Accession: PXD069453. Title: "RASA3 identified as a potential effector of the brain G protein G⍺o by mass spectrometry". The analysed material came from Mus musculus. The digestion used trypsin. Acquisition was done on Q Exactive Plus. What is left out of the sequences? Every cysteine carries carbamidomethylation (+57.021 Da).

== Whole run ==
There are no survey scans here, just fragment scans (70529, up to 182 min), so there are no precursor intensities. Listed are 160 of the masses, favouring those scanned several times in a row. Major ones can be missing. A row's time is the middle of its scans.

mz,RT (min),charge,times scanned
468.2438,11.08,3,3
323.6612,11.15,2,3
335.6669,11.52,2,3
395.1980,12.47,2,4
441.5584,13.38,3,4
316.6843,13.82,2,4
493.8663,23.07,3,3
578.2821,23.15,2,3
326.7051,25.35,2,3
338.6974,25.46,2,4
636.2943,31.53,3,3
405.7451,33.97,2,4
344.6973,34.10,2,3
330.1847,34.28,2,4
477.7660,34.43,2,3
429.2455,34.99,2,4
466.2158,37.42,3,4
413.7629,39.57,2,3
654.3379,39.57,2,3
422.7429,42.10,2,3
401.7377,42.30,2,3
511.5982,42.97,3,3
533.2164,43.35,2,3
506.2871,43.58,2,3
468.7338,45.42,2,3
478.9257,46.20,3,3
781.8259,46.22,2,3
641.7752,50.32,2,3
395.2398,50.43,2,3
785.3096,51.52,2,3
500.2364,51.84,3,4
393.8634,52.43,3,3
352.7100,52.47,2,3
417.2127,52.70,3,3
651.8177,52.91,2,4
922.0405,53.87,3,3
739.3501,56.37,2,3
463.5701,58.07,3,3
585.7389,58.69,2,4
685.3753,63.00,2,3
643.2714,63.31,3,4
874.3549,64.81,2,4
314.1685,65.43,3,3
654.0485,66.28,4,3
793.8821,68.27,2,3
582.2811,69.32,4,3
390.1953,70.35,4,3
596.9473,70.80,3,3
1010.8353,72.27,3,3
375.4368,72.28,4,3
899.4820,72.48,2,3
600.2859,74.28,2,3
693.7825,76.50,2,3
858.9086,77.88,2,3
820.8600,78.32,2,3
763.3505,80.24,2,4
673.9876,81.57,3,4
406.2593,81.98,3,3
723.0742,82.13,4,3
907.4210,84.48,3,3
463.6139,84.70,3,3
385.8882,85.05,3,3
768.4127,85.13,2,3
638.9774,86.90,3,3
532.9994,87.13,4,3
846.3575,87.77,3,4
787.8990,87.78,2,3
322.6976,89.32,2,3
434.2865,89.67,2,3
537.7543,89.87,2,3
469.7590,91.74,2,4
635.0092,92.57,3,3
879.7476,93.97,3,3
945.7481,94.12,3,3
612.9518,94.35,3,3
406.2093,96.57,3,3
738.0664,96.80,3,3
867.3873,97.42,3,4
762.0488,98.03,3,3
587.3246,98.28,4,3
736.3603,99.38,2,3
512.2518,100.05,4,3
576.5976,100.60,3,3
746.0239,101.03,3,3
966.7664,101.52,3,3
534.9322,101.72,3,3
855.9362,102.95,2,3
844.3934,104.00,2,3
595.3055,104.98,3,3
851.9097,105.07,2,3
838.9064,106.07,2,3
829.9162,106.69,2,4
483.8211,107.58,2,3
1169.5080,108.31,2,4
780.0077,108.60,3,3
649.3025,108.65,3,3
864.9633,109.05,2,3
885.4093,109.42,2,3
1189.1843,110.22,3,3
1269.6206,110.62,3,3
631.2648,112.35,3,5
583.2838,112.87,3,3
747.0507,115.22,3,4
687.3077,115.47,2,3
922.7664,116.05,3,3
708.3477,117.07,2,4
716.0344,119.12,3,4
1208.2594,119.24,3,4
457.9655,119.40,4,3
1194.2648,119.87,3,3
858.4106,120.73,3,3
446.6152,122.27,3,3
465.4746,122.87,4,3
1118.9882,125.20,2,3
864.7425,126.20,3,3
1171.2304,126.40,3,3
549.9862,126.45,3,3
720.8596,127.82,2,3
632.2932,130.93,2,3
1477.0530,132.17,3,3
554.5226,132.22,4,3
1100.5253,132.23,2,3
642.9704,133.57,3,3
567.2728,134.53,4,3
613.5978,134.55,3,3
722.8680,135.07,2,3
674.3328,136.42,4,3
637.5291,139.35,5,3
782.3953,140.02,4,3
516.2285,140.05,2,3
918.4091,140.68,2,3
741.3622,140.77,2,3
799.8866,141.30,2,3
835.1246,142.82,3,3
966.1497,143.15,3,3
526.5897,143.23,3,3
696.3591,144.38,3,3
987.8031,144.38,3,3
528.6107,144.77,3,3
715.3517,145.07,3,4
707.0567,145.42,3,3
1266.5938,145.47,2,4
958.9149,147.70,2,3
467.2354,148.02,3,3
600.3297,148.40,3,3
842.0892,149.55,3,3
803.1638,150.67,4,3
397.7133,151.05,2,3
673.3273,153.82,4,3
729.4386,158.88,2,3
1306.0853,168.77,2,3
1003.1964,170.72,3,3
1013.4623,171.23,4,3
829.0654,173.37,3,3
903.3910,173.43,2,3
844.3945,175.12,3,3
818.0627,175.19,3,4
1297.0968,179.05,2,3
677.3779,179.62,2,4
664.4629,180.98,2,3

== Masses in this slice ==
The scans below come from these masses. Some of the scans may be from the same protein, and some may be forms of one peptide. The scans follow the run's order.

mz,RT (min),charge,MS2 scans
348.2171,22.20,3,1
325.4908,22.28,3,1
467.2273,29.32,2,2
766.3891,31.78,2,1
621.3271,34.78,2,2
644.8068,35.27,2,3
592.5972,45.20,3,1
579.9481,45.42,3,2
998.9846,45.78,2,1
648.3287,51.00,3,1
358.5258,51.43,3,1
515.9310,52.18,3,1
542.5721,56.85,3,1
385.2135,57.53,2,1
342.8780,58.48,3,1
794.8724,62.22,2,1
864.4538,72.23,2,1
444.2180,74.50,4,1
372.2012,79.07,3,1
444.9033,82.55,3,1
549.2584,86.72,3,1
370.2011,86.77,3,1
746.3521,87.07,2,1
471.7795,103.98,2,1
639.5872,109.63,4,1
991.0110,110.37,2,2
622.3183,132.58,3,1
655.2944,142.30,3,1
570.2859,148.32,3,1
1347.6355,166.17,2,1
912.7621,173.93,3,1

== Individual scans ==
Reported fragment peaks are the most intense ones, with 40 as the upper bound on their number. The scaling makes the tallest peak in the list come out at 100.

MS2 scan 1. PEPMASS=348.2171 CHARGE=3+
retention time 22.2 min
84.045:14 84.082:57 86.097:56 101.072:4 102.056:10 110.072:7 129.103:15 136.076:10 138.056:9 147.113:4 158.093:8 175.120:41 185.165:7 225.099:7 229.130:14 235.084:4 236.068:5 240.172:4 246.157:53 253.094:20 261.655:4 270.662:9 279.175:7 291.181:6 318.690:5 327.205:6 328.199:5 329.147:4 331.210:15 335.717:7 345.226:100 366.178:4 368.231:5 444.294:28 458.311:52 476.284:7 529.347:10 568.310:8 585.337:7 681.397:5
Marked peaks: 84.05 -> imm(E-H2O), 84.08 -> imm(K-NH3), 86.10 -> imm(L/I), 101.07 -> imm(Q), 102.06 -> imm(E), 129.10 -> b2++, 158.09 -> y1-NH3+, 175.12 -> y1+, 229.13 -> y2-NH3+, 240.17 -> b2-NH3+, 246.16 -> y2+, 328.20 -> y3-NH3+, 329.15 -> QEA internal, 345.23 -> y3+, 368.23 -> b3-NH3+, 458.31 -> y4+, 529.35 -> y5+, 568.31 -> b5-NH3+, 585.34 -> b5+, 681.40 -> b6-NH3+
Best hit: KKQEALVAR
Assignment confidence: 99%
Runners-up: none found
From: Spectrin alpha chain, non-erythrocytic 1 (Sptan1, P16546)

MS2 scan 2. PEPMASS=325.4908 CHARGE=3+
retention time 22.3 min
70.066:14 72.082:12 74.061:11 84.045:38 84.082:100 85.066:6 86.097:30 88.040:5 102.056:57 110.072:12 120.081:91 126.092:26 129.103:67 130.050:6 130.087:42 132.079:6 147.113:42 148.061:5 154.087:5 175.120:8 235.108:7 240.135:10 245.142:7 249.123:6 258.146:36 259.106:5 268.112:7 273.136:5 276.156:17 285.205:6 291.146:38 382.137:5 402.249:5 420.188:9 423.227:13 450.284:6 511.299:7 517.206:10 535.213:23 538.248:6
Marked peaks: 74.06 -> y1++, 84.05 -> imm(E-H2O), 84.08 -> imm(K-NH3), 88.04 -> imm(D), 102.06 -> imm(E), 110.07 -> imm(H), 120.08 -> imm(F), 129.10 -> y1-H2O+, 130.09 -> y1-NH3+, 147.11 -> y1+, 258.15 -> y2-H2O+, 268.11 -> b4-NH3++, 276.16 -> y2+, 291.15 -> b2-NH3+, 382.14 -> HED internal, 420.19 -> b3-NH3+, 423.23 -> y3+, 535.21 -> b4-NH3+, 538.25 -> y4+
Best hit: (ac)-KHEDFEK
Assignment confidence: 85%
Runners-up: none found
From: Spectrin alpha chain, non-erythrocytic 1 (Sptan1, P16546)

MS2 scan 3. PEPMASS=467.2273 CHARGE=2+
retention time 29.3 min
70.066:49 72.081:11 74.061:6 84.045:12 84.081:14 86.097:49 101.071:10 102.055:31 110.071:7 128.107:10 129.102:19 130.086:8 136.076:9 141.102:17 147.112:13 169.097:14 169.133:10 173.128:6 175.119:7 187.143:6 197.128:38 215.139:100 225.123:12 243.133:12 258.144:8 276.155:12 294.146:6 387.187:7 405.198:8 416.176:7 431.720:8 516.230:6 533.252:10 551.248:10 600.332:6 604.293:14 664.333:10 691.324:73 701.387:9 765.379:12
Marked peaks: 84.05 -> imm(E-H2O), 84.08 -> imm(K-NH3), 86.10 -> imm(L/I), 101.07 -> imm(Q), 102.06 -> a1+, 129.10 -> y1-H2O+, 130.09 -> y1-NH3+, 147.11 -> y1+, 215.14 -> a2+, 225.12 -> b2-H2O+, 243.13 -> b2+, 258.14 -> y2-H2O+, 276.16 -> y2+, 387.19 -> y3-H2O+, 405.20 -> y3+, 416.18 -> SAQE internal, 516.23 -> y4-NH3+, 533.25 -> y4+, 604.29 -> y5+, 691.32 -> y6+
Best hit: (ac)-SLSAQEEK
Assignment confidence: 85%
Runners-up: none found
From: Spectrin alpha chain, non-erythrocytic 1 (Sptan1, P16546)

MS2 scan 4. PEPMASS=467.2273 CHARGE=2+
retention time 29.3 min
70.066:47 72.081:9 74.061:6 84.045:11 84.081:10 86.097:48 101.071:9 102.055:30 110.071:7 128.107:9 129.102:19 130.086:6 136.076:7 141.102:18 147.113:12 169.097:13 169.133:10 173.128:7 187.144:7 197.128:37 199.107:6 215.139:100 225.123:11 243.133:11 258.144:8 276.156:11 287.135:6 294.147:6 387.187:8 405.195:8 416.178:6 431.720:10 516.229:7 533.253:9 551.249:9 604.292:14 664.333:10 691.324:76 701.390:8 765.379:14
The same precursor as scan 3 and at about the same time. The peaks in common include scan 3's b2+, y1+, y2+, y3+, y4+, y5+ and y6+.
Marked peaks: 84.05 -> imm(E-H2O), 84.08 -> imm(K-NH3), 86.10 -> imm(L/I), 101.07 -> imm(Q), 102.06 -> a1+, 129.10 -> y1-H2O+, 130.09 -> y1-NH3+, 147.11 -> y1+, 215.14 -> a2+, 225.12 -> b2-H2O+, 243.13 -> b2+, 258.14 -> y2-H2O+, 276.16 -> y2+, 287.14 -> SAQ internal, 387.19 -> y3-H2O+, 405.20 -> y3+, 416.18 -> SAQE internal, 516.23 -> y4-NH3+, 533.25 -> y4+, 604.29 -> y5+, 691.32 -> y6+
Best hit: (ac)-SLSAQEEK
Assignment confidence: 85%
Runners-up: none found
From: Spectrin alpha chain, non-erythrocytic 1 (Sptan1, P16546)

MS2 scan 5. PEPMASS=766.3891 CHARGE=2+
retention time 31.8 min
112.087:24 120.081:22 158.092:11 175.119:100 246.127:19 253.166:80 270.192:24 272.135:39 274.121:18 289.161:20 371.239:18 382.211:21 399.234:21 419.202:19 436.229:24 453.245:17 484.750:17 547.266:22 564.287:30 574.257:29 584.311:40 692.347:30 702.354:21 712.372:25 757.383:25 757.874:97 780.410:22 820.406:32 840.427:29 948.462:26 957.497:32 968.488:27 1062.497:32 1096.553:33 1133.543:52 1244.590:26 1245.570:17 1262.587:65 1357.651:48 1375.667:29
Marked peaks: 112.09 -> imm(R-NH3), 120.08 -> imm(F), 158.09 -> y1-NH3+, 175.12 -> y1+, 253.17 -> b2-NH3+, 270.19 -> b2+, 272.14 -> y2-NH3+, 289.16 -> y2+, 371.24 -> a3+, 382.21 -> b3-NH3+, 399.23 -> b3+, 419.20 -> y3-NH3+, 436.23 -> y3+, 453.25 -> b4-NH3+, 484.75 -> b8++, 547.27 -> y4-NH3+, 564.29 -> y4+, 584.31 -> b5+, 692.35 -> y5+, 712.37 -> b6+, 757.38 -> p-H2O++, 757.87 -> p-NH3++, 820.41 -> y6+, 840.43 -> b7+, 948.46 -> y7+, 968.49 -> b8+, 1062.50 -> y8+, 1096.55 -> b9+, 1133.54 -> y9+, 1245.57 -> y10-NH3+, 1262.59 -> y10+, 1357.65 -> b11+
Best hit: LREANQQQQFNR
Assignment confidence: 99%
Runners-up: none found
From: Spectrin alpha chain, non-erythrocytic 1 (Sptan1, P16546)

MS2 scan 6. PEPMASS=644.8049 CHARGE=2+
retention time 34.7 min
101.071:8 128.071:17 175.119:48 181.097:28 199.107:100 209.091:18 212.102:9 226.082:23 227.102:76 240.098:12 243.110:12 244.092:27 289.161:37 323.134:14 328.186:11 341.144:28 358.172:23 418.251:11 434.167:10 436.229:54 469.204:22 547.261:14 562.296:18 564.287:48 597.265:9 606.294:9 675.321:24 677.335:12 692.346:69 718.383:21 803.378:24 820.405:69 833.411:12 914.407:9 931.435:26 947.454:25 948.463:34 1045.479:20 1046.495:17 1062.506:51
Against scan 5, the neutral mass is about 243.17 Da lighter. Shared peaks include that scan's y1+, y2+, y3+, y4+, y5+, y6+, y7+ and y8+. Shifted by that mass: that scan's b5+ to 341.14 (b3+ here), b6+ to 469.20 (b4+ here), b7+ to 597.27 (b5+ here).
Marked peaks: 101.07 -> imm(Q), 128.07 -> a1+, 175.12 -> y1+, 199.11 -> a2+, 209.09 -> b2-H2O+, 227.10 -> b2+, 243.11 -> NQ internal, 289.16 -> y2+, 323.13 -> b3-H2O+, 341.14 -> b3+, 436.23 -> y3+, 469.20 -> b4+, 547.26 -> y4-NH3+, 564.29 -> y4+, 597.27 -> b5+, 675.32 -> y5-NH3+, 692.35 -> y5+, 803.38 -> y6-NH3+, 820.41 -> y6+, 931.44 -> y7-NH3+, 948.46 -> y7+, 1045.48 -> y8-NH3+, 1062.51 -> y8+
Best hit: (+26)-EANQQQQFNR
Assignment confidence: 90%
Runners-up: none found
From: Spectrin alpha chain, non-erythrocytic 1 (Sptan1, P16546)

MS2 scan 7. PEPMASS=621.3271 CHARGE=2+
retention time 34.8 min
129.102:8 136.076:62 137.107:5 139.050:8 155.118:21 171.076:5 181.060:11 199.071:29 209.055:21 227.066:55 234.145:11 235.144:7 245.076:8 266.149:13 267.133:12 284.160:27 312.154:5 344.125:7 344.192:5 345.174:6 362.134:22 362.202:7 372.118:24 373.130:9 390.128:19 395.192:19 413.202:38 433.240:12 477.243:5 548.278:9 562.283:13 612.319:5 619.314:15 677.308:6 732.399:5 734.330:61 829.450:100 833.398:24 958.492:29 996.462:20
Marked peaks: 266.15 -> b2-H2O+, 267.13 -> b2-NH3+, 284.16 -> b2+, 395.19 -> b3-H2O+, 413.20 -> b3+, 477.24 -> y4+, 548.28 -> y5+, 612.32 -> p-H2O++, 619.31 -> y6+, 732.40 -> y7+, 829.45 -> y8+, 958.49 -> y9+
Best hit: (+26)-EKEPIAASTNR
Assignment confidence: 85%
Runners-up: none found
From: Spectrin alpha chain, non-erythrocytic 1 (Sptan1, P16546)

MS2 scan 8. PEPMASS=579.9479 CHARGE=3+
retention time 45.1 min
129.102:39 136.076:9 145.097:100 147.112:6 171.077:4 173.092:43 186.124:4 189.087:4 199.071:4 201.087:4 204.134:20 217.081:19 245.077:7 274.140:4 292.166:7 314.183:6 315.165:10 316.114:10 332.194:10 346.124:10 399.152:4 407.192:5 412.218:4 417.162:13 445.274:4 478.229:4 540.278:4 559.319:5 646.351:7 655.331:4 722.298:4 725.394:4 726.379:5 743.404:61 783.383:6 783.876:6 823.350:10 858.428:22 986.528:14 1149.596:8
Marked peaks: 129.10 -> y1-H2O+, 136.08 -> imm(Y), 145.10 -> a2+, 147.11 -> y1+, 173.09 -> b2+, 186.12 -> y2-H2O+, 189.09 -> TD-CO internal, 199.07 -> TD-H2O internal, 201.09 -> EA internal, 204.13 -> y2+, 217.08 -> TD internal, 245.08 -> DE internal, 274.14 -> b3+, 292.17 -> YK internal, 314.18 -> y3-H2O+, 315.17 -> y3-NH3+, 316.11 -> DEA internal, 332.19 -> y3+, 346.12 -> TDE internal, 407.19 -> YKD internal, 412.22 -> PSNL internal, 417.16 -> ATDE internal, 445.27 -> y4+, 478.23 -> AYKD internal, 540.28 -> PSNLQ internal, 559.32 -> y5+, 646.35 -> y6+, 725.39 -> y7-H2O+, 726.38 -> y7-NH3+, 743.40 -> y7+, 783.38 -> y14++, 858.43 -> y8+, 986.53 -> y9+, 1149.60 -> y10+
Best hit: TATDEAYKDPSNLQGK
Assignment confidence: 99%
Runners-up: none found
From: Spectrin alpha chain, non-erythrocytic 1 (Sptan1, P16546)

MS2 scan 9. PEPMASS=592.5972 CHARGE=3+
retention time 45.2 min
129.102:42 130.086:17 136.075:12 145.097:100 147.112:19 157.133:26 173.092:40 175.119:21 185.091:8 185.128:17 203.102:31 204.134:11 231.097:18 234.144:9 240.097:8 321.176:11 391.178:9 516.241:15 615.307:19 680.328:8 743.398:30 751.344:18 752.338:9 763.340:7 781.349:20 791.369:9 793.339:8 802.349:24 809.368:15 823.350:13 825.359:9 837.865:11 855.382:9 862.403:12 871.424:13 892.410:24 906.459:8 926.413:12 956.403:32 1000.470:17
Marked peaks: 129.10 -> y1-H2O+, 130.09 -> y1-NH3+, 136.08 -> imm(Y), 145.10 -> a2+, 147.11 -> y1+, 173.09 -> b2+, 204.13 -> y2+, 743.40 -> y7+, 793.34 -> y14-H2O++, 802.35 -> y14++, 837.87 -> y15++
Best hit: TATDEAYKDPSNLQGK with a calcium ion in place of two protons (+37.947 Da) (unlocalised)
Assignment confidence: 40%
Runners-up: none found
From: Spectrin alpha chain, non-erythrocytic 1 (Sptan1, P16546), if the peptide is right

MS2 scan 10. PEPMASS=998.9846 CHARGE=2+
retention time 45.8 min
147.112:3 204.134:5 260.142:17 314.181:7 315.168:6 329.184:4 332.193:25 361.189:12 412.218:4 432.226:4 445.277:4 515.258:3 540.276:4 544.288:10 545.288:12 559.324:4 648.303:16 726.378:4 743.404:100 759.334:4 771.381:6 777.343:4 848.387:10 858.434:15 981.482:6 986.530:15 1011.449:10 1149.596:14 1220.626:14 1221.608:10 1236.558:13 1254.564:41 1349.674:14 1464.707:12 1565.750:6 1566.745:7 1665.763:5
Relative to scan 8, the neutral mass is about 259.13 Da heavier. Shared peaks include that scan's y2+, y3+, y4+, y5+, y7+, y8+, y9+ and y10+. Shifted by that mass: scan 8's b2+ to 432.23 (b4+ here).
Marked peaks: 147.11 -> y1+, 204.13 -> y2+, 260.14 -> b2+, 314.18 -> y3-H2O+, 315.17 -> y3-NH3+, 332.19 -> y3+, 361.19 -> b3+, 412.22 -> PSNL internal, 432.23 -> b4+, 445.28 -> y4+, 515.26 -> b5-H2O+, 540.28 -> PSNLQ internal, 559.32 -> y5+, 648.30 -> b6+, 726.38 -> y7-NH3+, 743.40 -> y7+, 759.33 -> b7-H2O+, 777.34 -> b7+, 848.39 -> b8+, 858.43 -> y8+, 986.53 -> y9+, 1011.45 -> b9+, 1149.60 -> y10+, 1220.63 -> y11+, 1236.56 -> b11-H2O+, 1254.56 -> b11+, 1349.67 -> y12+, 1464.71 -> y13+, 1565.75 -> y14+, 1566.75 -> y14+ isotope, 1665.76 -> b15+
Best hit: MKTATDEAYKDPSNLQGK
Assignment confidence: 99%
Runners-up: none found
From: Spectrin alpha chain, non-erythrocytic 1 (Sptan1, P16546)

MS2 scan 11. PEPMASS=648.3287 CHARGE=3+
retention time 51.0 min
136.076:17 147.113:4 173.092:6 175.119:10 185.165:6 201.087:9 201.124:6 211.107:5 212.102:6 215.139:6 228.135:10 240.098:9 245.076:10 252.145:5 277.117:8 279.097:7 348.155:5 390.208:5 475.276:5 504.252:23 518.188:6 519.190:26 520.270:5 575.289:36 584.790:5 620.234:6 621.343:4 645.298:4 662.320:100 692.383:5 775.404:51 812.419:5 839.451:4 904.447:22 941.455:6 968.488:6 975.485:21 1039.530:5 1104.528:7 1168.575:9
Marked peaks: 173.09 -> EA-CO internal, 175.12 -> y1+, 201.09 -> EA internal, 201.12 -> LS internal, 211.11 -> b2-NH3+, 228.14 -> b2+, 277.12 -> FE internal, 348.16 -> AFE internal, 390.21 -> y3+, 475.28 -> b4-H2O+, 504.25 -> y4+, 520.27 -> b9++, 575.29 -> y5+, 584.79 -> b10++, 621.34 -> b5+, 645.30 -> y6-NH3+, 662.32 -> y6+, 692.38 -> b6+, 775.40 -> y7+, 839.45 -> b7+, 904.45 -> y8+, 968.49 -> b8+, 975.49 -> y9+, 1039.53 -> b9+, 1104.53 -> y10+, 1168.58 -> b10+
Best hit: VQKHQAFEAELSANQSR
Assignment confidence: 99%
Runners-up: none found
From: Spectrin alpha chain, non-erythrocytic 1 (Sptan1, P16546)

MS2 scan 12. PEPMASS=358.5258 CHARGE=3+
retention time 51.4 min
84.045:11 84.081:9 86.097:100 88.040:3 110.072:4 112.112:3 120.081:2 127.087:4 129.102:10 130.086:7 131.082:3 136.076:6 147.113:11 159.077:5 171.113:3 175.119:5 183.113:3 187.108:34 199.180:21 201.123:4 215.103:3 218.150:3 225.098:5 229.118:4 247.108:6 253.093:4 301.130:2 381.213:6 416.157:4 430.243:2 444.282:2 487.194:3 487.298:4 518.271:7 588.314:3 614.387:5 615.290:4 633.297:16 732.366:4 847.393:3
Marked peaks: 84.08 -> imm(K-NH3), 86.10 -> imm(L/I), 88.04 -> imm(D), 110.07 -> imm(H), 129.10 -> y1-H2O+, 130.09 -> y1-NH3+, 136.08 -> imm(Y), 147.11 -> y1+, 187.11 -> DV-CO internal, 199.18 -> a2+, 201.12 -> y2-NH3+, 215.10 -> DV internal, 218.15 -> y2+, 225.10 -> N(deam)H-CO internal, 229.12 -> ID internal, 253.09 -> N(deam)H internal, 301.13 -> HY internal, 381.21 -> y3+, 416.16 -> N(deam)HY internal, 487.19 -> N(deam)HYA internal, 518.27 -> y4+, 633.30 -> y5+, 732.37 -> y6+, 847.39 -> y7+
Best hit: LIDVN(deam)HYAK
Assignment confidence: 99%
Runners-up: none found
From: Spectrin alpha chain, non-erythrocytic 1 (Sptan1, P16546)

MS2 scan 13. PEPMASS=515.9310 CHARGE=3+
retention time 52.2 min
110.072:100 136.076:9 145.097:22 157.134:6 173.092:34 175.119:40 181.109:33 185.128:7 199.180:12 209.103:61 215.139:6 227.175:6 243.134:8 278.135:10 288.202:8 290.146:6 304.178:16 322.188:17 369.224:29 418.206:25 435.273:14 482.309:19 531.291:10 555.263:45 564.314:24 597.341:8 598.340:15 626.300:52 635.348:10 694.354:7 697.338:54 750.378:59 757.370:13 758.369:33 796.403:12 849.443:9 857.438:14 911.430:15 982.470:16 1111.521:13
Marked peaks: 110.07 -> imm(H), 157.13 -> AL-CO internal, 175.12 -> y1+, 181.11 -> a2+, 185.13 -> AL internal, 199.18 -> LL-CO internal, 209.10 -> b2+, 215.14 -> LE-CO internal, 227.18 -> LL internal, 243.13 -> LE internal, 278.14 -> y4++, 290.15 -> y2+, 304.18 -> b3-H2O+, 322.19 -> b3+, 418.21 -> y3+, 435.27 -> b4+, 555.26 -> y4+, 564.31 -> b5+, 626.30 -> y5+, 635.35 -> b6+, 697.34 -> y6+, 750.38 -> b7+, 796.40 -> y7+, 849.44 -> b8+, 911.43 -> y8+, 982.47 -> y9+, 1111.52 -> y10+
Best hit: HALLEADVAAHQDR
Assignment confidence: 99%
Runners-up: none found
From: Spectrin alpha chain, non-erythrocytic 1 (Sptan1, P16546)

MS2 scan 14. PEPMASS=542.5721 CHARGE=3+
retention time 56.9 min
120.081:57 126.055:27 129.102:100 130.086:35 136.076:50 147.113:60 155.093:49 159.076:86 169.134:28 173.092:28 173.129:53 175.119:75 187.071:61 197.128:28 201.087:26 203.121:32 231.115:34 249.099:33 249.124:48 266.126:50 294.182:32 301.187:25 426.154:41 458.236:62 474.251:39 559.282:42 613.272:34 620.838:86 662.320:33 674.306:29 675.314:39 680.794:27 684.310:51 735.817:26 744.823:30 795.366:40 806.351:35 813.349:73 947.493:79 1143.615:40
Against scan 11, the neutral mass is about 317.27 Da lighter. Shared peaks include scan 11's y1+ and y6+. Shifted by that mass, divided by the ion's charge: scan 11's b10++ to 426.15 (b7++ here).
Marked peaks: 120.08 -> imm(F), 175.12 -> y1+, 249.10 -> b2-NH3+, 266.13 -> b2+, 426.15 -> b7++, 613.27 -> b5+, 662.32 -> y6+, 680.79 -> y12++, 684.31 -> b6+, 735.82 -> y13-H2O++, 744.82 -> y13++, 813.35 -> p++
Best hit: HQAFEAELSANQSR plus a calcium ion in place of two protons (+37.947 Da), site not determined
Assignment confidence: 90%
Runners-up: none found
From: Spectrin alpha chain, non-erythrocytic 1 (Sptan1, P16546)

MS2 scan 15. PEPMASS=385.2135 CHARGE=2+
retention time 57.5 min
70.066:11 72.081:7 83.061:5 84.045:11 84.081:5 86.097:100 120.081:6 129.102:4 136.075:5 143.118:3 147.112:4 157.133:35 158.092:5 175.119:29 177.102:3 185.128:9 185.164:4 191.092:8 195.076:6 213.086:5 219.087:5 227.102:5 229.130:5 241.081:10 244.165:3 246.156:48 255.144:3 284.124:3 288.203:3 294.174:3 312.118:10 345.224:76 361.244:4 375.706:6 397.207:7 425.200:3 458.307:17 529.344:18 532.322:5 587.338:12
Compared with scan 1, this peptide measures about 273.22 Da lighter. Shared peaks include scan 1's y1+, y2+, y3+, y4+ and y5+. Shifted by that mass: that scan's b5+ to 312.12 (b3+ here).
Marked peaks: 72.08 -> imm(V), 84.05 -> a1+, 86.10 -> imm(L/I), 157.13 -> AL-CO internal, 158.09 -> y1-NH3+, 175.12 -> y1+, 185.13 -> AL internal, 213.09 -> a2+, 229.13 -> y2-NH3+, 241.08 -> b2+, 246.16 -> y2+, 284.12 -> a3+, 312.12 -> b3+, 345.22 -> y3+, 397.21 -> a4+, 425.20 -> b4+, 458.31 -> y4+, 529.34 -> y5+
Best hit: (pyro)-QEALVAR
Assignment confidence: 99%
Runners-up: none found
From: Spectrin alpha chain, non-erythrocytic 1 (Sptan1, P16546)

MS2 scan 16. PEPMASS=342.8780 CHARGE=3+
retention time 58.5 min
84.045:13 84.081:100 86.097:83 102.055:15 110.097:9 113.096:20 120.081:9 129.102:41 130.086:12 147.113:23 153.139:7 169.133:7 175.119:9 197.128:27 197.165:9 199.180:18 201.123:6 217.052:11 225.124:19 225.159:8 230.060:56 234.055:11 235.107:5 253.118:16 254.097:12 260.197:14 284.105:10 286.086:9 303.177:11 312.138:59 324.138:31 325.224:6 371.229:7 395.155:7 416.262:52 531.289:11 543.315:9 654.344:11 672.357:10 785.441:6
Marked peaks: 84.05 -> imm(E-H2O), 84.08 -> imm(K-NH3), 86.10 -> imm(L/I), 102.06 -> imm(E), 129.10 -> y1-H2O+, 130.09 -> y1-NH3+, 147.11 -> y1+, 169.13 -> b3-H2O++, 225.16 -> b2-NH3+, 260.20 -> y2+, 371.23 -> y3+, 543.32 -> y5+, 654.34 -> y6-H2O+, 672.36 -> y6+, 785.44 -> y7+
Best hit: KLLEATE(-h2o)LK
Assignment confidence: 40%
Runners-up: KLLEAT(-h2o)ELK [40%]; KLLE(-h2o)ATELK [10%]
From: Spectrin alpha chain, non-erythrocytic 1 (Sptan1, P16546)

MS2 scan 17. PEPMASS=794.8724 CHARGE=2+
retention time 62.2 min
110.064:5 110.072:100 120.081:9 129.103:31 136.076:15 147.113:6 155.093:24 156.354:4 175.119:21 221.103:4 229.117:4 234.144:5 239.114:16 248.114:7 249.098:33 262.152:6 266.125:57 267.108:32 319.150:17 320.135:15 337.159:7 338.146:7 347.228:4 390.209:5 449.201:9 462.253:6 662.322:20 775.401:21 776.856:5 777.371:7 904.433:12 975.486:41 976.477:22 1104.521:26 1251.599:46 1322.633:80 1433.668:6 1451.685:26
Marked peaks: 110.07 -> imm(H), 120.08 -> imm(F), 175.12 -> y1+, 248.11 -> b2-H2O+, 249.10 -> b2-NH3+, 262.15 -> y2+, 266.13 -> b2+, 319.15 -> b3-H2O+, 320.14 -> b3-NH3+, 337.16 -> b3+, 390.21 -> y3+, 662.32 -> y6+, 775.40 -> y7+, 975.49 -> y9+, 1104.52 -> y10+, 1251.60 -> y11+, 1322.63 -> y12+, 1433.67 -> y13-NH3+
Best hit: HQAFEAELSANQSR selected as M+1
Assignment confidence: 75%
Runners-up: HQ(deam)AFEAELSANQSR [15%]
From: Spectrin alpha chain, non-erythrocytic 1 (Sptan1, P16546)

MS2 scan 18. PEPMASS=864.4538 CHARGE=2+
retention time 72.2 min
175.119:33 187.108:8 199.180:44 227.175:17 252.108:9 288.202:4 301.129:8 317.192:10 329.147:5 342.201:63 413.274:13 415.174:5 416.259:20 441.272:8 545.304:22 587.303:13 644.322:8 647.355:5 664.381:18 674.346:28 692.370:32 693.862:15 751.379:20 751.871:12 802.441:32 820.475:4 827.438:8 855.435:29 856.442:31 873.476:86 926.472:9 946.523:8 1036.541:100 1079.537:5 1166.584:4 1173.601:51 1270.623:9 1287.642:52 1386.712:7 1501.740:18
Relative to scan 12, the neutral mass is about 654.34 Da heavier. Shifted by that mass: scan 12's y5+ to 1287.64 (y11+ here), y6+ to 1386.71 (y12+ here), y7+ to 1501.74 (y13+ here).
Marked peaks: 175.12 -> y1+, 199.18 -> a2+, 227.18 -> b2+, 252.11 -> NH internal, 301.13 -> HY internal, 317.19 -> y3+, 329.15 -> DVN internal, 342.20 -> b3+, 413.27 -> a4+, 415.17 -> NHY internal, 416.26 -> y4+, 441.27 -> b4+, 545.30 -> y5+, 587.30 -> y10++, 644.32 -> y11++, 664.38 -> a6+, 674.35 -> y6+, 692.37 -> b6+, 693.86 -> y12++, 751.38 -> y13++, 802.44 -> y7+, 827.44 -> a7+, 855.44 -> b7+, 856.44 -> b7+ isotope, 873.48 -> y8+, 926.47 -> b8+, 1036.54 -> y9+, 1166.58 -> b10-NH3+, 1173.60 -> y10+, 1270.62 -> y11-NH3+, 1287.64 -> y11+, 1386.71 -> y12+, 1501.74 -> y13+
Best hit: LIDVNHYAKEEVAAR
Assignment confidence: 99%
Runners-up: none found
From: Spectrin alpha chain, non-erythrocytic 1 (Sptan1, P16546)

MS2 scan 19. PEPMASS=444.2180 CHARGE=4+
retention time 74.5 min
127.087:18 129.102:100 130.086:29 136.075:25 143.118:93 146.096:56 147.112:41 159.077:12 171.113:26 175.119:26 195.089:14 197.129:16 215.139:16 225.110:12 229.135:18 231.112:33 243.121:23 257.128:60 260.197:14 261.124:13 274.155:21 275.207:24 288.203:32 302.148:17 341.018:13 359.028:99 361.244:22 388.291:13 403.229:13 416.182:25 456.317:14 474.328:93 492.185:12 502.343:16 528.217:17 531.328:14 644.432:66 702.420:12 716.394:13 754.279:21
Marked peaks: 127.09 -> a1+, 129.10 -> y1-H2O+, 130.09 -> y1-NH3+, 147.11 -> y1+, 274.16 -> a2+, 275.21 -> y2+, 302.15 -> b2+, 388.29 -> y3+, 502.34 -> y4+, 528.22 -> b4-NH3+, 702.42 -> y6+
Best hit: (+26)-QFQDAGHFDAENIKK
Assignment confidence: 35%
Runners-up: none found
From: Spectrin alpha chain, non-erythrocytic 1 (Sptan1, P16546), if the peptide is right

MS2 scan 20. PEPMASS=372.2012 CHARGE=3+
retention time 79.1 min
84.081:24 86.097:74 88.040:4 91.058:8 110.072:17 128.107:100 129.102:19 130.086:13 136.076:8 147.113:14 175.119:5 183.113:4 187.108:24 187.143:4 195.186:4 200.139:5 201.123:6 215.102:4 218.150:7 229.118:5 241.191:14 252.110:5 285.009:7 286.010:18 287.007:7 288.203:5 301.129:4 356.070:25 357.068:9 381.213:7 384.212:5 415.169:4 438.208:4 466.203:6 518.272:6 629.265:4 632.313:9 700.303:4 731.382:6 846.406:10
Relative to scan 12, the neutral mass is about 41.03 Da heavier. Shared peaks include scan 12's y1+, y2+, y3+ and y4+.
Marked peaks: 84.08 -> imm(K-NH3), 86.10 -> imm(L/I), 88.04 -> imm(D), 110.07 -> imm(H), 128.11 -> a1+, 129.10 -> y1-H2O+, 130.09 -> y1-NH3+, 136.08 -> imm(Y), 147.11 -> y1+, 187.11 -> DV-CO internal, 200.14 -> y2-H2O+, 201.12 -> y2-NH3+, 215.10 -> DV internal, 218.15 -> y2+, 229.12 -> ID internal, 241.19 -> a2+, 252.11 -> NH internal, 301.13 -> HY internal, 381.21 -> y3+, 384.21 -> b3+, 415.17 -> NHY internal, 466.20 -> DVNH internal, 518.27 -> y4+, 632.31 -> y5+, 731.38 -> y6+, 846.41 -> y7+
Best hit: (ac)-LIDVNHYAK
Assignment confidence: 90%
Runners-up: none found
From: Spectrin alpha chain, non-erythrocytic 1 (Sptan1, P16546)

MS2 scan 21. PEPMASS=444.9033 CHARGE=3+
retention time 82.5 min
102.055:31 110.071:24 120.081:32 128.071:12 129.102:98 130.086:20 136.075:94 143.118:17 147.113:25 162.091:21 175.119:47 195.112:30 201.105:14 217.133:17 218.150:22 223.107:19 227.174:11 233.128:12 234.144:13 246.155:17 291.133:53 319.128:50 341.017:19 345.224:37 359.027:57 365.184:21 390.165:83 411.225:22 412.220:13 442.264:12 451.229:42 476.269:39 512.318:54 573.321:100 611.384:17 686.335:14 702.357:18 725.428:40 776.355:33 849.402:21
Marked peaks: 102.06 -> imm(E), 136.08 -> imm(Y), 162.09 -> a1+, 175.12 -> y1+, 246.16 -> y2+, 291.13 -> a2+, 319.13 -> b2+, 345.22 -> y3+, 390.17 -> b3+, 442.26 -> EALK internal, 476.27 -> y4+, 573.32 -> y5+, 702.36 -> y6+
Best hit: (+26)-YEALKEPMVAR
Assignment confidence: 90%
Runners-up: none found
From: Spectrin alpha chain, non-erythrocytic 1 (Sptan1, P16546)

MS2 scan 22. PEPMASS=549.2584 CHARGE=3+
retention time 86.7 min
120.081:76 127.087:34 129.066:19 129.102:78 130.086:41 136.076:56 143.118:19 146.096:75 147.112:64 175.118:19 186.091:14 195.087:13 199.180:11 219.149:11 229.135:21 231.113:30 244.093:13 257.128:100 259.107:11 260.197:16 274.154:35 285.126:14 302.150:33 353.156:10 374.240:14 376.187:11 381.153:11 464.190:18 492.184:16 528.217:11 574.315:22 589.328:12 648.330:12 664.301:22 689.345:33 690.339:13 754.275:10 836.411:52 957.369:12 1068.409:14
Marked peaks: 120.08 -> imm(F), 127.09 -> a1+, 129.07 -> AG internal, 129.10 -> y1-H2O+, 130.09 -> y1-NH3+, 147.11 -> y1+, 195.09 -> GH internal, 244.09 -> QD internal, 260.20 -> y2+, 274.15 -> a2+, 285.13 -> b2-NH3+, 302.15 -> b2+, 374.24 -> y3+, 381.15 -> DAGH internal, 574.32 -> y5+, 664.30 -> y12-NH3++, 689.35 -> y6+, 836.41 -> y7+
Best hit: (+26)-QFQDAGHFDAENIK
Assignment confidence: 70%
Runners-up: none found
From: Spectrin alpha chain, non-erythrocytic 1 (Sptan1, P16546), if the peptide is right

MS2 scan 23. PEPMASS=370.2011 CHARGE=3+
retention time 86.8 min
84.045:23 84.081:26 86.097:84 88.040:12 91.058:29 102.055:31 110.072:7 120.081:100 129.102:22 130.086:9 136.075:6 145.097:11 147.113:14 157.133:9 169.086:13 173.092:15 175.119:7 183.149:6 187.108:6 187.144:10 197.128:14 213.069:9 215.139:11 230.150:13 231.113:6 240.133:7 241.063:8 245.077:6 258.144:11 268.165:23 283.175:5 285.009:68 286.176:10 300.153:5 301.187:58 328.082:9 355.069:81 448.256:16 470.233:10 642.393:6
Marked peaks: 84.05 -> imm(E-H2O), 84.08 -> imm(K-NH3), 86.10 -> imm(L/I), 88.04 -> imm(D), 102.06 -> imm(E), 120.08 -> imm(F), 129.10 -> y1-H2O+, 130.09 -> y1-NH3+, 145.10 -> TA-CO internal, 147.11 -> y1+, 173.09 -> TA internal, 187.14 -> a2+, 197.13 -> b2-H2O+, 215.14 -> b2+, 230.15 -> y2-H2O+, 245.08 -> DE internal, 268.17 -> b3-H2O+, 286.18 -> b3+, 300.15 -> ALD internal, 301.19 -> y3-H2O+, 448.26 -> y4-H2O+
Best hit: ITALDEFATK
Assignment confidence: 90%
Runners-up: none found
From: Spectrin alpha chain, non-erythrocytic 1 (Sptan1, P16546)

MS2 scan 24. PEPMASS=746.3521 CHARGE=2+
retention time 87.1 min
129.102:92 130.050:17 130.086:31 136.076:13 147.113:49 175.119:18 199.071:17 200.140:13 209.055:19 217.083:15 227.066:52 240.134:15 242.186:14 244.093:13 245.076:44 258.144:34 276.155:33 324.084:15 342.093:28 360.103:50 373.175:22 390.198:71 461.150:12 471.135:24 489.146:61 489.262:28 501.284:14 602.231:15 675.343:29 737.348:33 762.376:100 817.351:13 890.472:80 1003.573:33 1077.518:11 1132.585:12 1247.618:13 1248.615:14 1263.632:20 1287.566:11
Marked peaks: 129.10 -> y1-H2O+, 130.05 -> a1+, 130.09 -> y1-NH3+, 147.11 -> y1+, 217.08 -> a2+, 227.07 -> b2-H2O+, 242.19 -> LK internal, 244.09 -> NE internal, 245.08 -> b2+, 258.14 -> y2-H2O+, 276.16 -> y2+, 342.09 -> b3-H2O+, 360.10 -> b3+, 373.18 -> y3-NH3+, 390.20 -> y3+, 461.15 -> a4+, 471.14 -> b4-H2O+, 489.15 -> b4+, 489.26 -> y4+, 501.28 -> KSWV internal, 602.23 -> b5+, 675.34 -> y5+, 737.35 -> p-H2O++, 762.38 -> y6+, 817.35 -> b7+, 890.47 -> y7+, 1132.59 -> y9+, 1247.62 -> y10+, 1248.62 -> y10+ isotope
Best hit: (ac)-DSDELKSWVNEK
Assignment confidence: 90%
Runners-up: none found
From: Spectrin alpha chain, non-erythrocytic 1 (Sptan1, P16546)

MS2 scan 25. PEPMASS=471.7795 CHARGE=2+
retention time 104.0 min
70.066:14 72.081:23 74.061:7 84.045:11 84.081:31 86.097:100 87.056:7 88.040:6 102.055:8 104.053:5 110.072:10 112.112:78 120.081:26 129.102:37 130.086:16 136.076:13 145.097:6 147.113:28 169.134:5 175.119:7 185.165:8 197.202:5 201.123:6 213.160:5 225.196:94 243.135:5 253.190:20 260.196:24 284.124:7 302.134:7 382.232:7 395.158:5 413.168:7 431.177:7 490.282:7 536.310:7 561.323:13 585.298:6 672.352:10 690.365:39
Marked peaks: 74.06 -> imm(T), 84.05 -> imm(E-H2O), 84.08 -> imm(K-NH3), 86.10 -> imm(L/I), 102.06 -> imm(E), 112.11 -> a1+, 129.10 -> y1-H2O+, 130.09 -> y1-NH3+, 147.11 -> y1+, 225.20 -> a2+, 243.14 -> LE internal, 253.19 -> b2+, 260.20 -> y2+, 284.12 -> EAT-H2O internal, 302.13 -> EAT internal, 382.23 -> b3+, 431.18 -> EATE internal, 490.28 -> y4+, 536.31 -> b5-H2O+, 561.32 -> y5+, 672.35 -> y6-H2O+, 690.37 -> y6+
Best hit: (+26)-LLEATELK
Assignment confidence: 85%
Runners-up: none found
From: Spectrin alpha chain, non-erythrocytic 1 (Sptan1, P16546)

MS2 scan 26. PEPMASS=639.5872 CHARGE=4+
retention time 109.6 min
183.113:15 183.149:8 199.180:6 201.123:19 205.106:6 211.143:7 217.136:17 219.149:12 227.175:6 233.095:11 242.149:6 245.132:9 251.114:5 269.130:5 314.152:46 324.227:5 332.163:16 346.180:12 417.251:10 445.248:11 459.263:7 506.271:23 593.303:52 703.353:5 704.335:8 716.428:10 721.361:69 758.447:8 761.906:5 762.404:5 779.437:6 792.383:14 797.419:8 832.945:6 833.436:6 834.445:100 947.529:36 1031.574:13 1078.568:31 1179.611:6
Marked peaks: 251.11 -> b2+, 459.26 -> b4-H2O+, 758.45 -> y7+, 761.91 -> y13++, 762.40 -> y13++ isotope, 792.38 -> b7+, 797.42 -> y14++, 832.95 -> y15++, 1179.61 -> y22-H2O++
Best hit: (ac)-HALLEADVAAHQDRIDGITIQAR
Assignment confidence: 30%
Runners-up: none found
From: Spectrin alpha chain, non-erythrocytic 1 (Sptan1, P16546), if the peptide is right

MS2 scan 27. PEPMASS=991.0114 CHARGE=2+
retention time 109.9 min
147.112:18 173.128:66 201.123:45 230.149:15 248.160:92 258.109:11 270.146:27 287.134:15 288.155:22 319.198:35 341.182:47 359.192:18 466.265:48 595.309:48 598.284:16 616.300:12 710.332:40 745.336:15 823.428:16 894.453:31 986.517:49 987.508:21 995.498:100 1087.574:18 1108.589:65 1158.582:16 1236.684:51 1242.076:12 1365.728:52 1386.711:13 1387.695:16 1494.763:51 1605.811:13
Marked peaks: 147.11 -> y1+, 173.13 -> a2+, 201.12 -> b2+, 230.15 -> y2-H2O+, 248.16 -> y2+, 258.11 -> QE internal, 270.15 -> b3-H2O+, 287.13 -> SAQ internal, 288.16 -> b3+, 319.20 -> y3+, 341.18 -> b4-H2O+, 359.19 -> b4+, 466.27 -> y4+, 595.31 -> y5+, 598.28 -> b6-H2O+, 616.30 -> b6+, 710.33 -> y6+, 745.34 -> b7+, 823.43 -> y7+, 894.45 -> y8+, 986.52 -> b9+, 995.50 -> y9+, 1087.57 -> b10+, 1108.59 -> y10+, 1236.68 -> y11+, 1365.73 -> y12+, 1386.71 -> b13+, 1494.76 -> y13+, 1605.81 -> y14-NH3+
Best hit: SLSAQEEKITALDEFATK
Assignment confidence: 99%
Runners-up: none found
From: Spectrin alpha chain, non-erythrocytic 1 (Sptan1, P16546)

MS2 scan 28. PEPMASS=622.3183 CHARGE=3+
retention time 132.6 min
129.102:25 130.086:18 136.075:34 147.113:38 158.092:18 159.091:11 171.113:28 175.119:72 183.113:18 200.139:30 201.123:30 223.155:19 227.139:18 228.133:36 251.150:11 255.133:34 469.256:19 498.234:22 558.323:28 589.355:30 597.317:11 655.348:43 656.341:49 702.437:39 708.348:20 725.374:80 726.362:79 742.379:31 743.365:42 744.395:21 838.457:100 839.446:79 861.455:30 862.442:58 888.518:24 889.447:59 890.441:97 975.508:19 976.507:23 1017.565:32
Marked peaks: 158.09 -> y1-NH3+, 175.12 -> y1+, 469.26 -> y3+, 597.32 -> y4+, 656.34 -> b6+, 708.35 -> y5-NH3+, 725.37 -> y5+, 743.37 -> b7+, 838.46 -> y6+, 862.44 -> a8+, 890.44 -> b8+, 975.51 -> y7+, 976.51 -> y7+ isotope
Best hit: RAQ(deam)LADSFHLQQFFR
Assignment confidence: 80%
Runners-up: RAQLADSFHLQ(deam)QFFR [5%]
From: Spectrin alpha chain, non-erythrocytic 1 (Sptan1, P16546)

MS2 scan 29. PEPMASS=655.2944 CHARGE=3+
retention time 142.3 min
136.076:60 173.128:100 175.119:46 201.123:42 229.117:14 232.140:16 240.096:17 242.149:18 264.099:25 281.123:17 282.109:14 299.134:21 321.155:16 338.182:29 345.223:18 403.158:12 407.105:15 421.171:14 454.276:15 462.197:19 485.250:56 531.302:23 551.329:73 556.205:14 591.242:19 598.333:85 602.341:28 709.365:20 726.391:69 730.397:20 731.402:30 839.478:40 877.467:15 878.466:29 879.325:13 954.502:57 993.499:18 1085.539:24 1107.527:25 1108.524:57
Marked peaks: 136.08 -> imm(Y), 175.12 -> y1+, 201.12 -> DL-CO internal, 229.12 -> DL internal, 242.15 -> LQ internal, 281.12 -> b2-H2O+, 282.11 -> b2-NH3+, 299.13 -> b2+, 321.16 -> y2-NH3+, 338.18 -> y2+, 403.16 -> QYE-H2O internal, 407.11 -> CMD internal, 421.17 -> QYE internal, 462.20 -> b3+, 485.25 -> y3+, 591.24 -> b4+, 598.33 -> y4+, 709.37 -> y5-NH3+, 726.39 -> y5+, 839.48 -> y6+, 879.33 -> b6+, 954.50 -> y7+, 1085.54 -> y8+
Best hit: (ac)-QQYEQCMDLQLFYR
Assignment confidence: 90%
Runners-up: none found
From: Spectrin alpha chain, non-erythrocytic 1 (Sptan1, P16546)

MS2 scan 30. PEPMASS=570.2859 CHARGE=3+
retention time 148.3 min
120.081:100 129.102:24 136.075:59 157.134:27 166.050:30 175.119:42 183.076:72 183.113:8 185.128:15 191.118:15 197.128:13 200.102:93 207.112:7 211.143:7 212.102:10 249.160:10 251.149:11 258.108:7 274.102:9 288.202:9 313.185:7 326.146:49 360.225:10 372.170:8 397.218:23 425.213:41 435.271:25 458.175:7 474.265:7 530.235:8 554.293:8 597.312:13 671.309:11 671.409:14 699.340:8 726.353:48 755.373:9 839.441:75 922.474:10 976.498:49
Marked peaks: 120.08 -> imm(F), 157.13 -> LA-CO internal, 175.12 -> y1+, 183.08 -> b2-NH3+, 185.13 -> LA internal, 200.10 -> b2+, 251.15 -> HL internal, 258.11 -> Q(deam)Q internal, 274.10 -> ADS internal, 313.19 -> b3+, 597.31 -> y4+, 726.35 -> y5+, 755.37 -> y12++, 839.44 -> y6+, 976.50 -> y7+
Best hit: AQLADSFHLQ(deam)QFFR
Assignment confidence: 98%
Runners-up: none found
From: Spectrin alpha chain, non-erythrocytic 1 (Sptan1, P16546)

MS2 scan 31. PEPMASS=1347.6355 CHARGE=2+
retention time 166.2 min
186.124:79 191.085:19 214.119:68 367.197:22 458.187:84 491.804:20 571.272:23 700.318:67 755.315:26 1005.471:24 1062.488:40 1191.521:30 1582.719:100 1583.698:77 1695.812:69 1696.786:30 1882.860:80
Marked peaks: 186.12 -> a2+, 214.12 -> b2+, 367.20 -> y3+, 458.19 -> b4+, 571.27 -> b5+, 700.32 -> b6+, 755.32 -> y7+, 1005.47 -> y9+, 1062.49 -> y10+, 1191.52 -> y11+, 1582.72 -> y14+, 1695.81 -> y15+
Best hit: NVEDIELWLYEVEGHLASDDYGK
Assignment confidence: 99%
Runners-up: none found
From: Spectrin alpha chain, non-erythrocytic 1 (Sptan1, P16546)

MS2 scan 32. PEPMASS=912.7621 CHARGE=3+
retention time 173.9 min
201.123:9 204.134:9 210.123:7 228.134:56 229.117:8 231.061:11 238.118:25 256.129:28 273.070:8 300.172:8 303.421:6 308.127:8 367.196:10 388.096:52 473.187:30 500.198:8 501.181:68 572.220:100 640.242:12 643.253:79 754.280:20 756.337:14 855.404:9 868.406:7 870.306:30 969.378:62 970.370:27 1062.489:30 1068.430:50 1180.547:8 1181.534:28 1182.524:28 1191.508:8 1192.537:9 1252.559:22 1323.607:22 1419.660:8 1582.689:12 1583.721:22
Marked peaks: 204.13 -> y2+, 228.13 -> a2+, 238.12 -> b2-H2O+, 256.13 -> b2+, 367.20 -> y3+, 500.20 -> b4+, 855.40 -> b7+, 868.41 -> y8+, 1062.49 -> y10+, 1191.51 -> y11+, 1419.66 -> y13+, 1582.69 -> y14+
Best hit: (ac)-NVEDIELWLYEVEGHLASDDYGK
Assignment confidence: 35%
Runners-up: none found
From: Spectrin alpha chain, non-erythrocytic 1 (Sptan1, P16546), if the peptide is right

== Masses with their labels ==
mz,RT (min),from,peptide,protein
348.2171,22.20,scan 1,KKQEALVAR,Sptan1
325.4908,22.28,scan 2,(ac)-KHEDFEK,Sptan1
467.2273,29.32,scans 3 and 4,(ac)-SLSAQEEK,Sptan1
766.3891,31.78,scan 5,LREANQQQQFNR,Sptan1
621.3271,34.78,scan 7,(+26)-EKEPIAASTNR,Sptan1
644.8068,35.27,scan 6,(+26)-EANQQQQFNR,Sptan1
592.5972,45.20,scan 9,"TATDEAYKDPSNLQGK, carrying a calcium ion in place of two protons (+37.947 Da) at an undetermined site (only a guess)","Sptan1, if the peptide is right"
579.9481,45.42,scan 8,TATDEAYKDPSNLQGK,Sptan1
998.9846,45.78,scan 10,MKTATDEAYKDPSNLQGK,Sptan1
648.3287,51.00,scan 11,VQKHQAFEAELSANQSR,Sptan1
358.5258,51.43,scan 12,LIDVN(deam)HYAK,Sptan1
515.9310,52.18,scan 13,HALLEADVAAHQDR,Sptan1
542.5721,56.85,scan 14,HQAFEAELSANQSR with a calcium ion in place of two protons (+37.947 Da) (unlocalised),Sptan1
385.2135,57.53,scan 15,(pyro)-QEALVAR,Sptan1
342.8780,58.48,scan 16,KLLEATE(-h2o)LK (site uncertain),Sptan1
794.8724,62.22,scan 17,HQAFEAELSANQSR selected as M+1 (uncertain),Sptan1
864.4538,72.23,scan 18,LIDVNHYAKEEVAAR,Sptan1
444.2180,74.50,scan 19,(+26)-QFQDAGHFDAENIKK (only a guess),"Sptan1, if the peptide is right"
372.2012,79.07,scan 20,(ac)-LIDVNHYAK,Sptan1
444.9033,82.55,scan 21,(+26)-YEALKEPMVAR,Sptan1
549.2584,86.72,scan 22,(+26)-QFQDAGHFDAENIK (uncertain),"Sptan1, if the peptide is right"
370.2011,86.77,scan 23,ITALDEFATK,Sptan1
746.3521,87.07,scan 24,(ac)-DSDELKSWVNEK,Sptan1
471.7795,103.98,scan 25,(+26)-LLEATELK,Sptan1
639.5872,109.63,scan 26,(ac)-HALLEADVAAHQDRIDGITIQAR (only a guess),"Sptan1, if the peptide is right"
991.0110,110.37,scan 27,SLSAQEEKITALDEFATK,Sptan1
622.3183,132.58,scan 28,RAQ(deam)LADSFHLQQFFR (site uncertain),Sptan1
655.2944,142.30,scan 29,(ac)-QQYEQCMDLQLFYR,Sptan1
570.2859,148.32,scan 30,AQLADSFHLQ(deam)QFFR,Sptan1
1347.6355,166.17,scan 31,NVEDIELWLYEVEGHLASDDYGK,Sptan1
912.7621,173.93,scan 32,(ac)-NVEDIELWLYEVEGHLASDDYGK (only a guess),"Sptan1, if the peptide is right"

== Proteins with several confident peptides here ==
- Scans 1, 2, 3, 4, 5, 6, 7, 8, 10, 11, 12, 13, 14, 15, 16, 17, 18, 20, 21, 23, 24, 25, 27, 28, 29, 30 and 31: 24 peptides of Spectrin alpha chain, non-erythrocytic 1 (Sptan1, P16546). These scans cover residues 461-474, 508-532, 566-627, 638-652, 662-670, 674-708, 720-733, 757-776 and 802-812 of its 2472 residues. Scans 9, 19, 22, 26 and 32 may belong here too.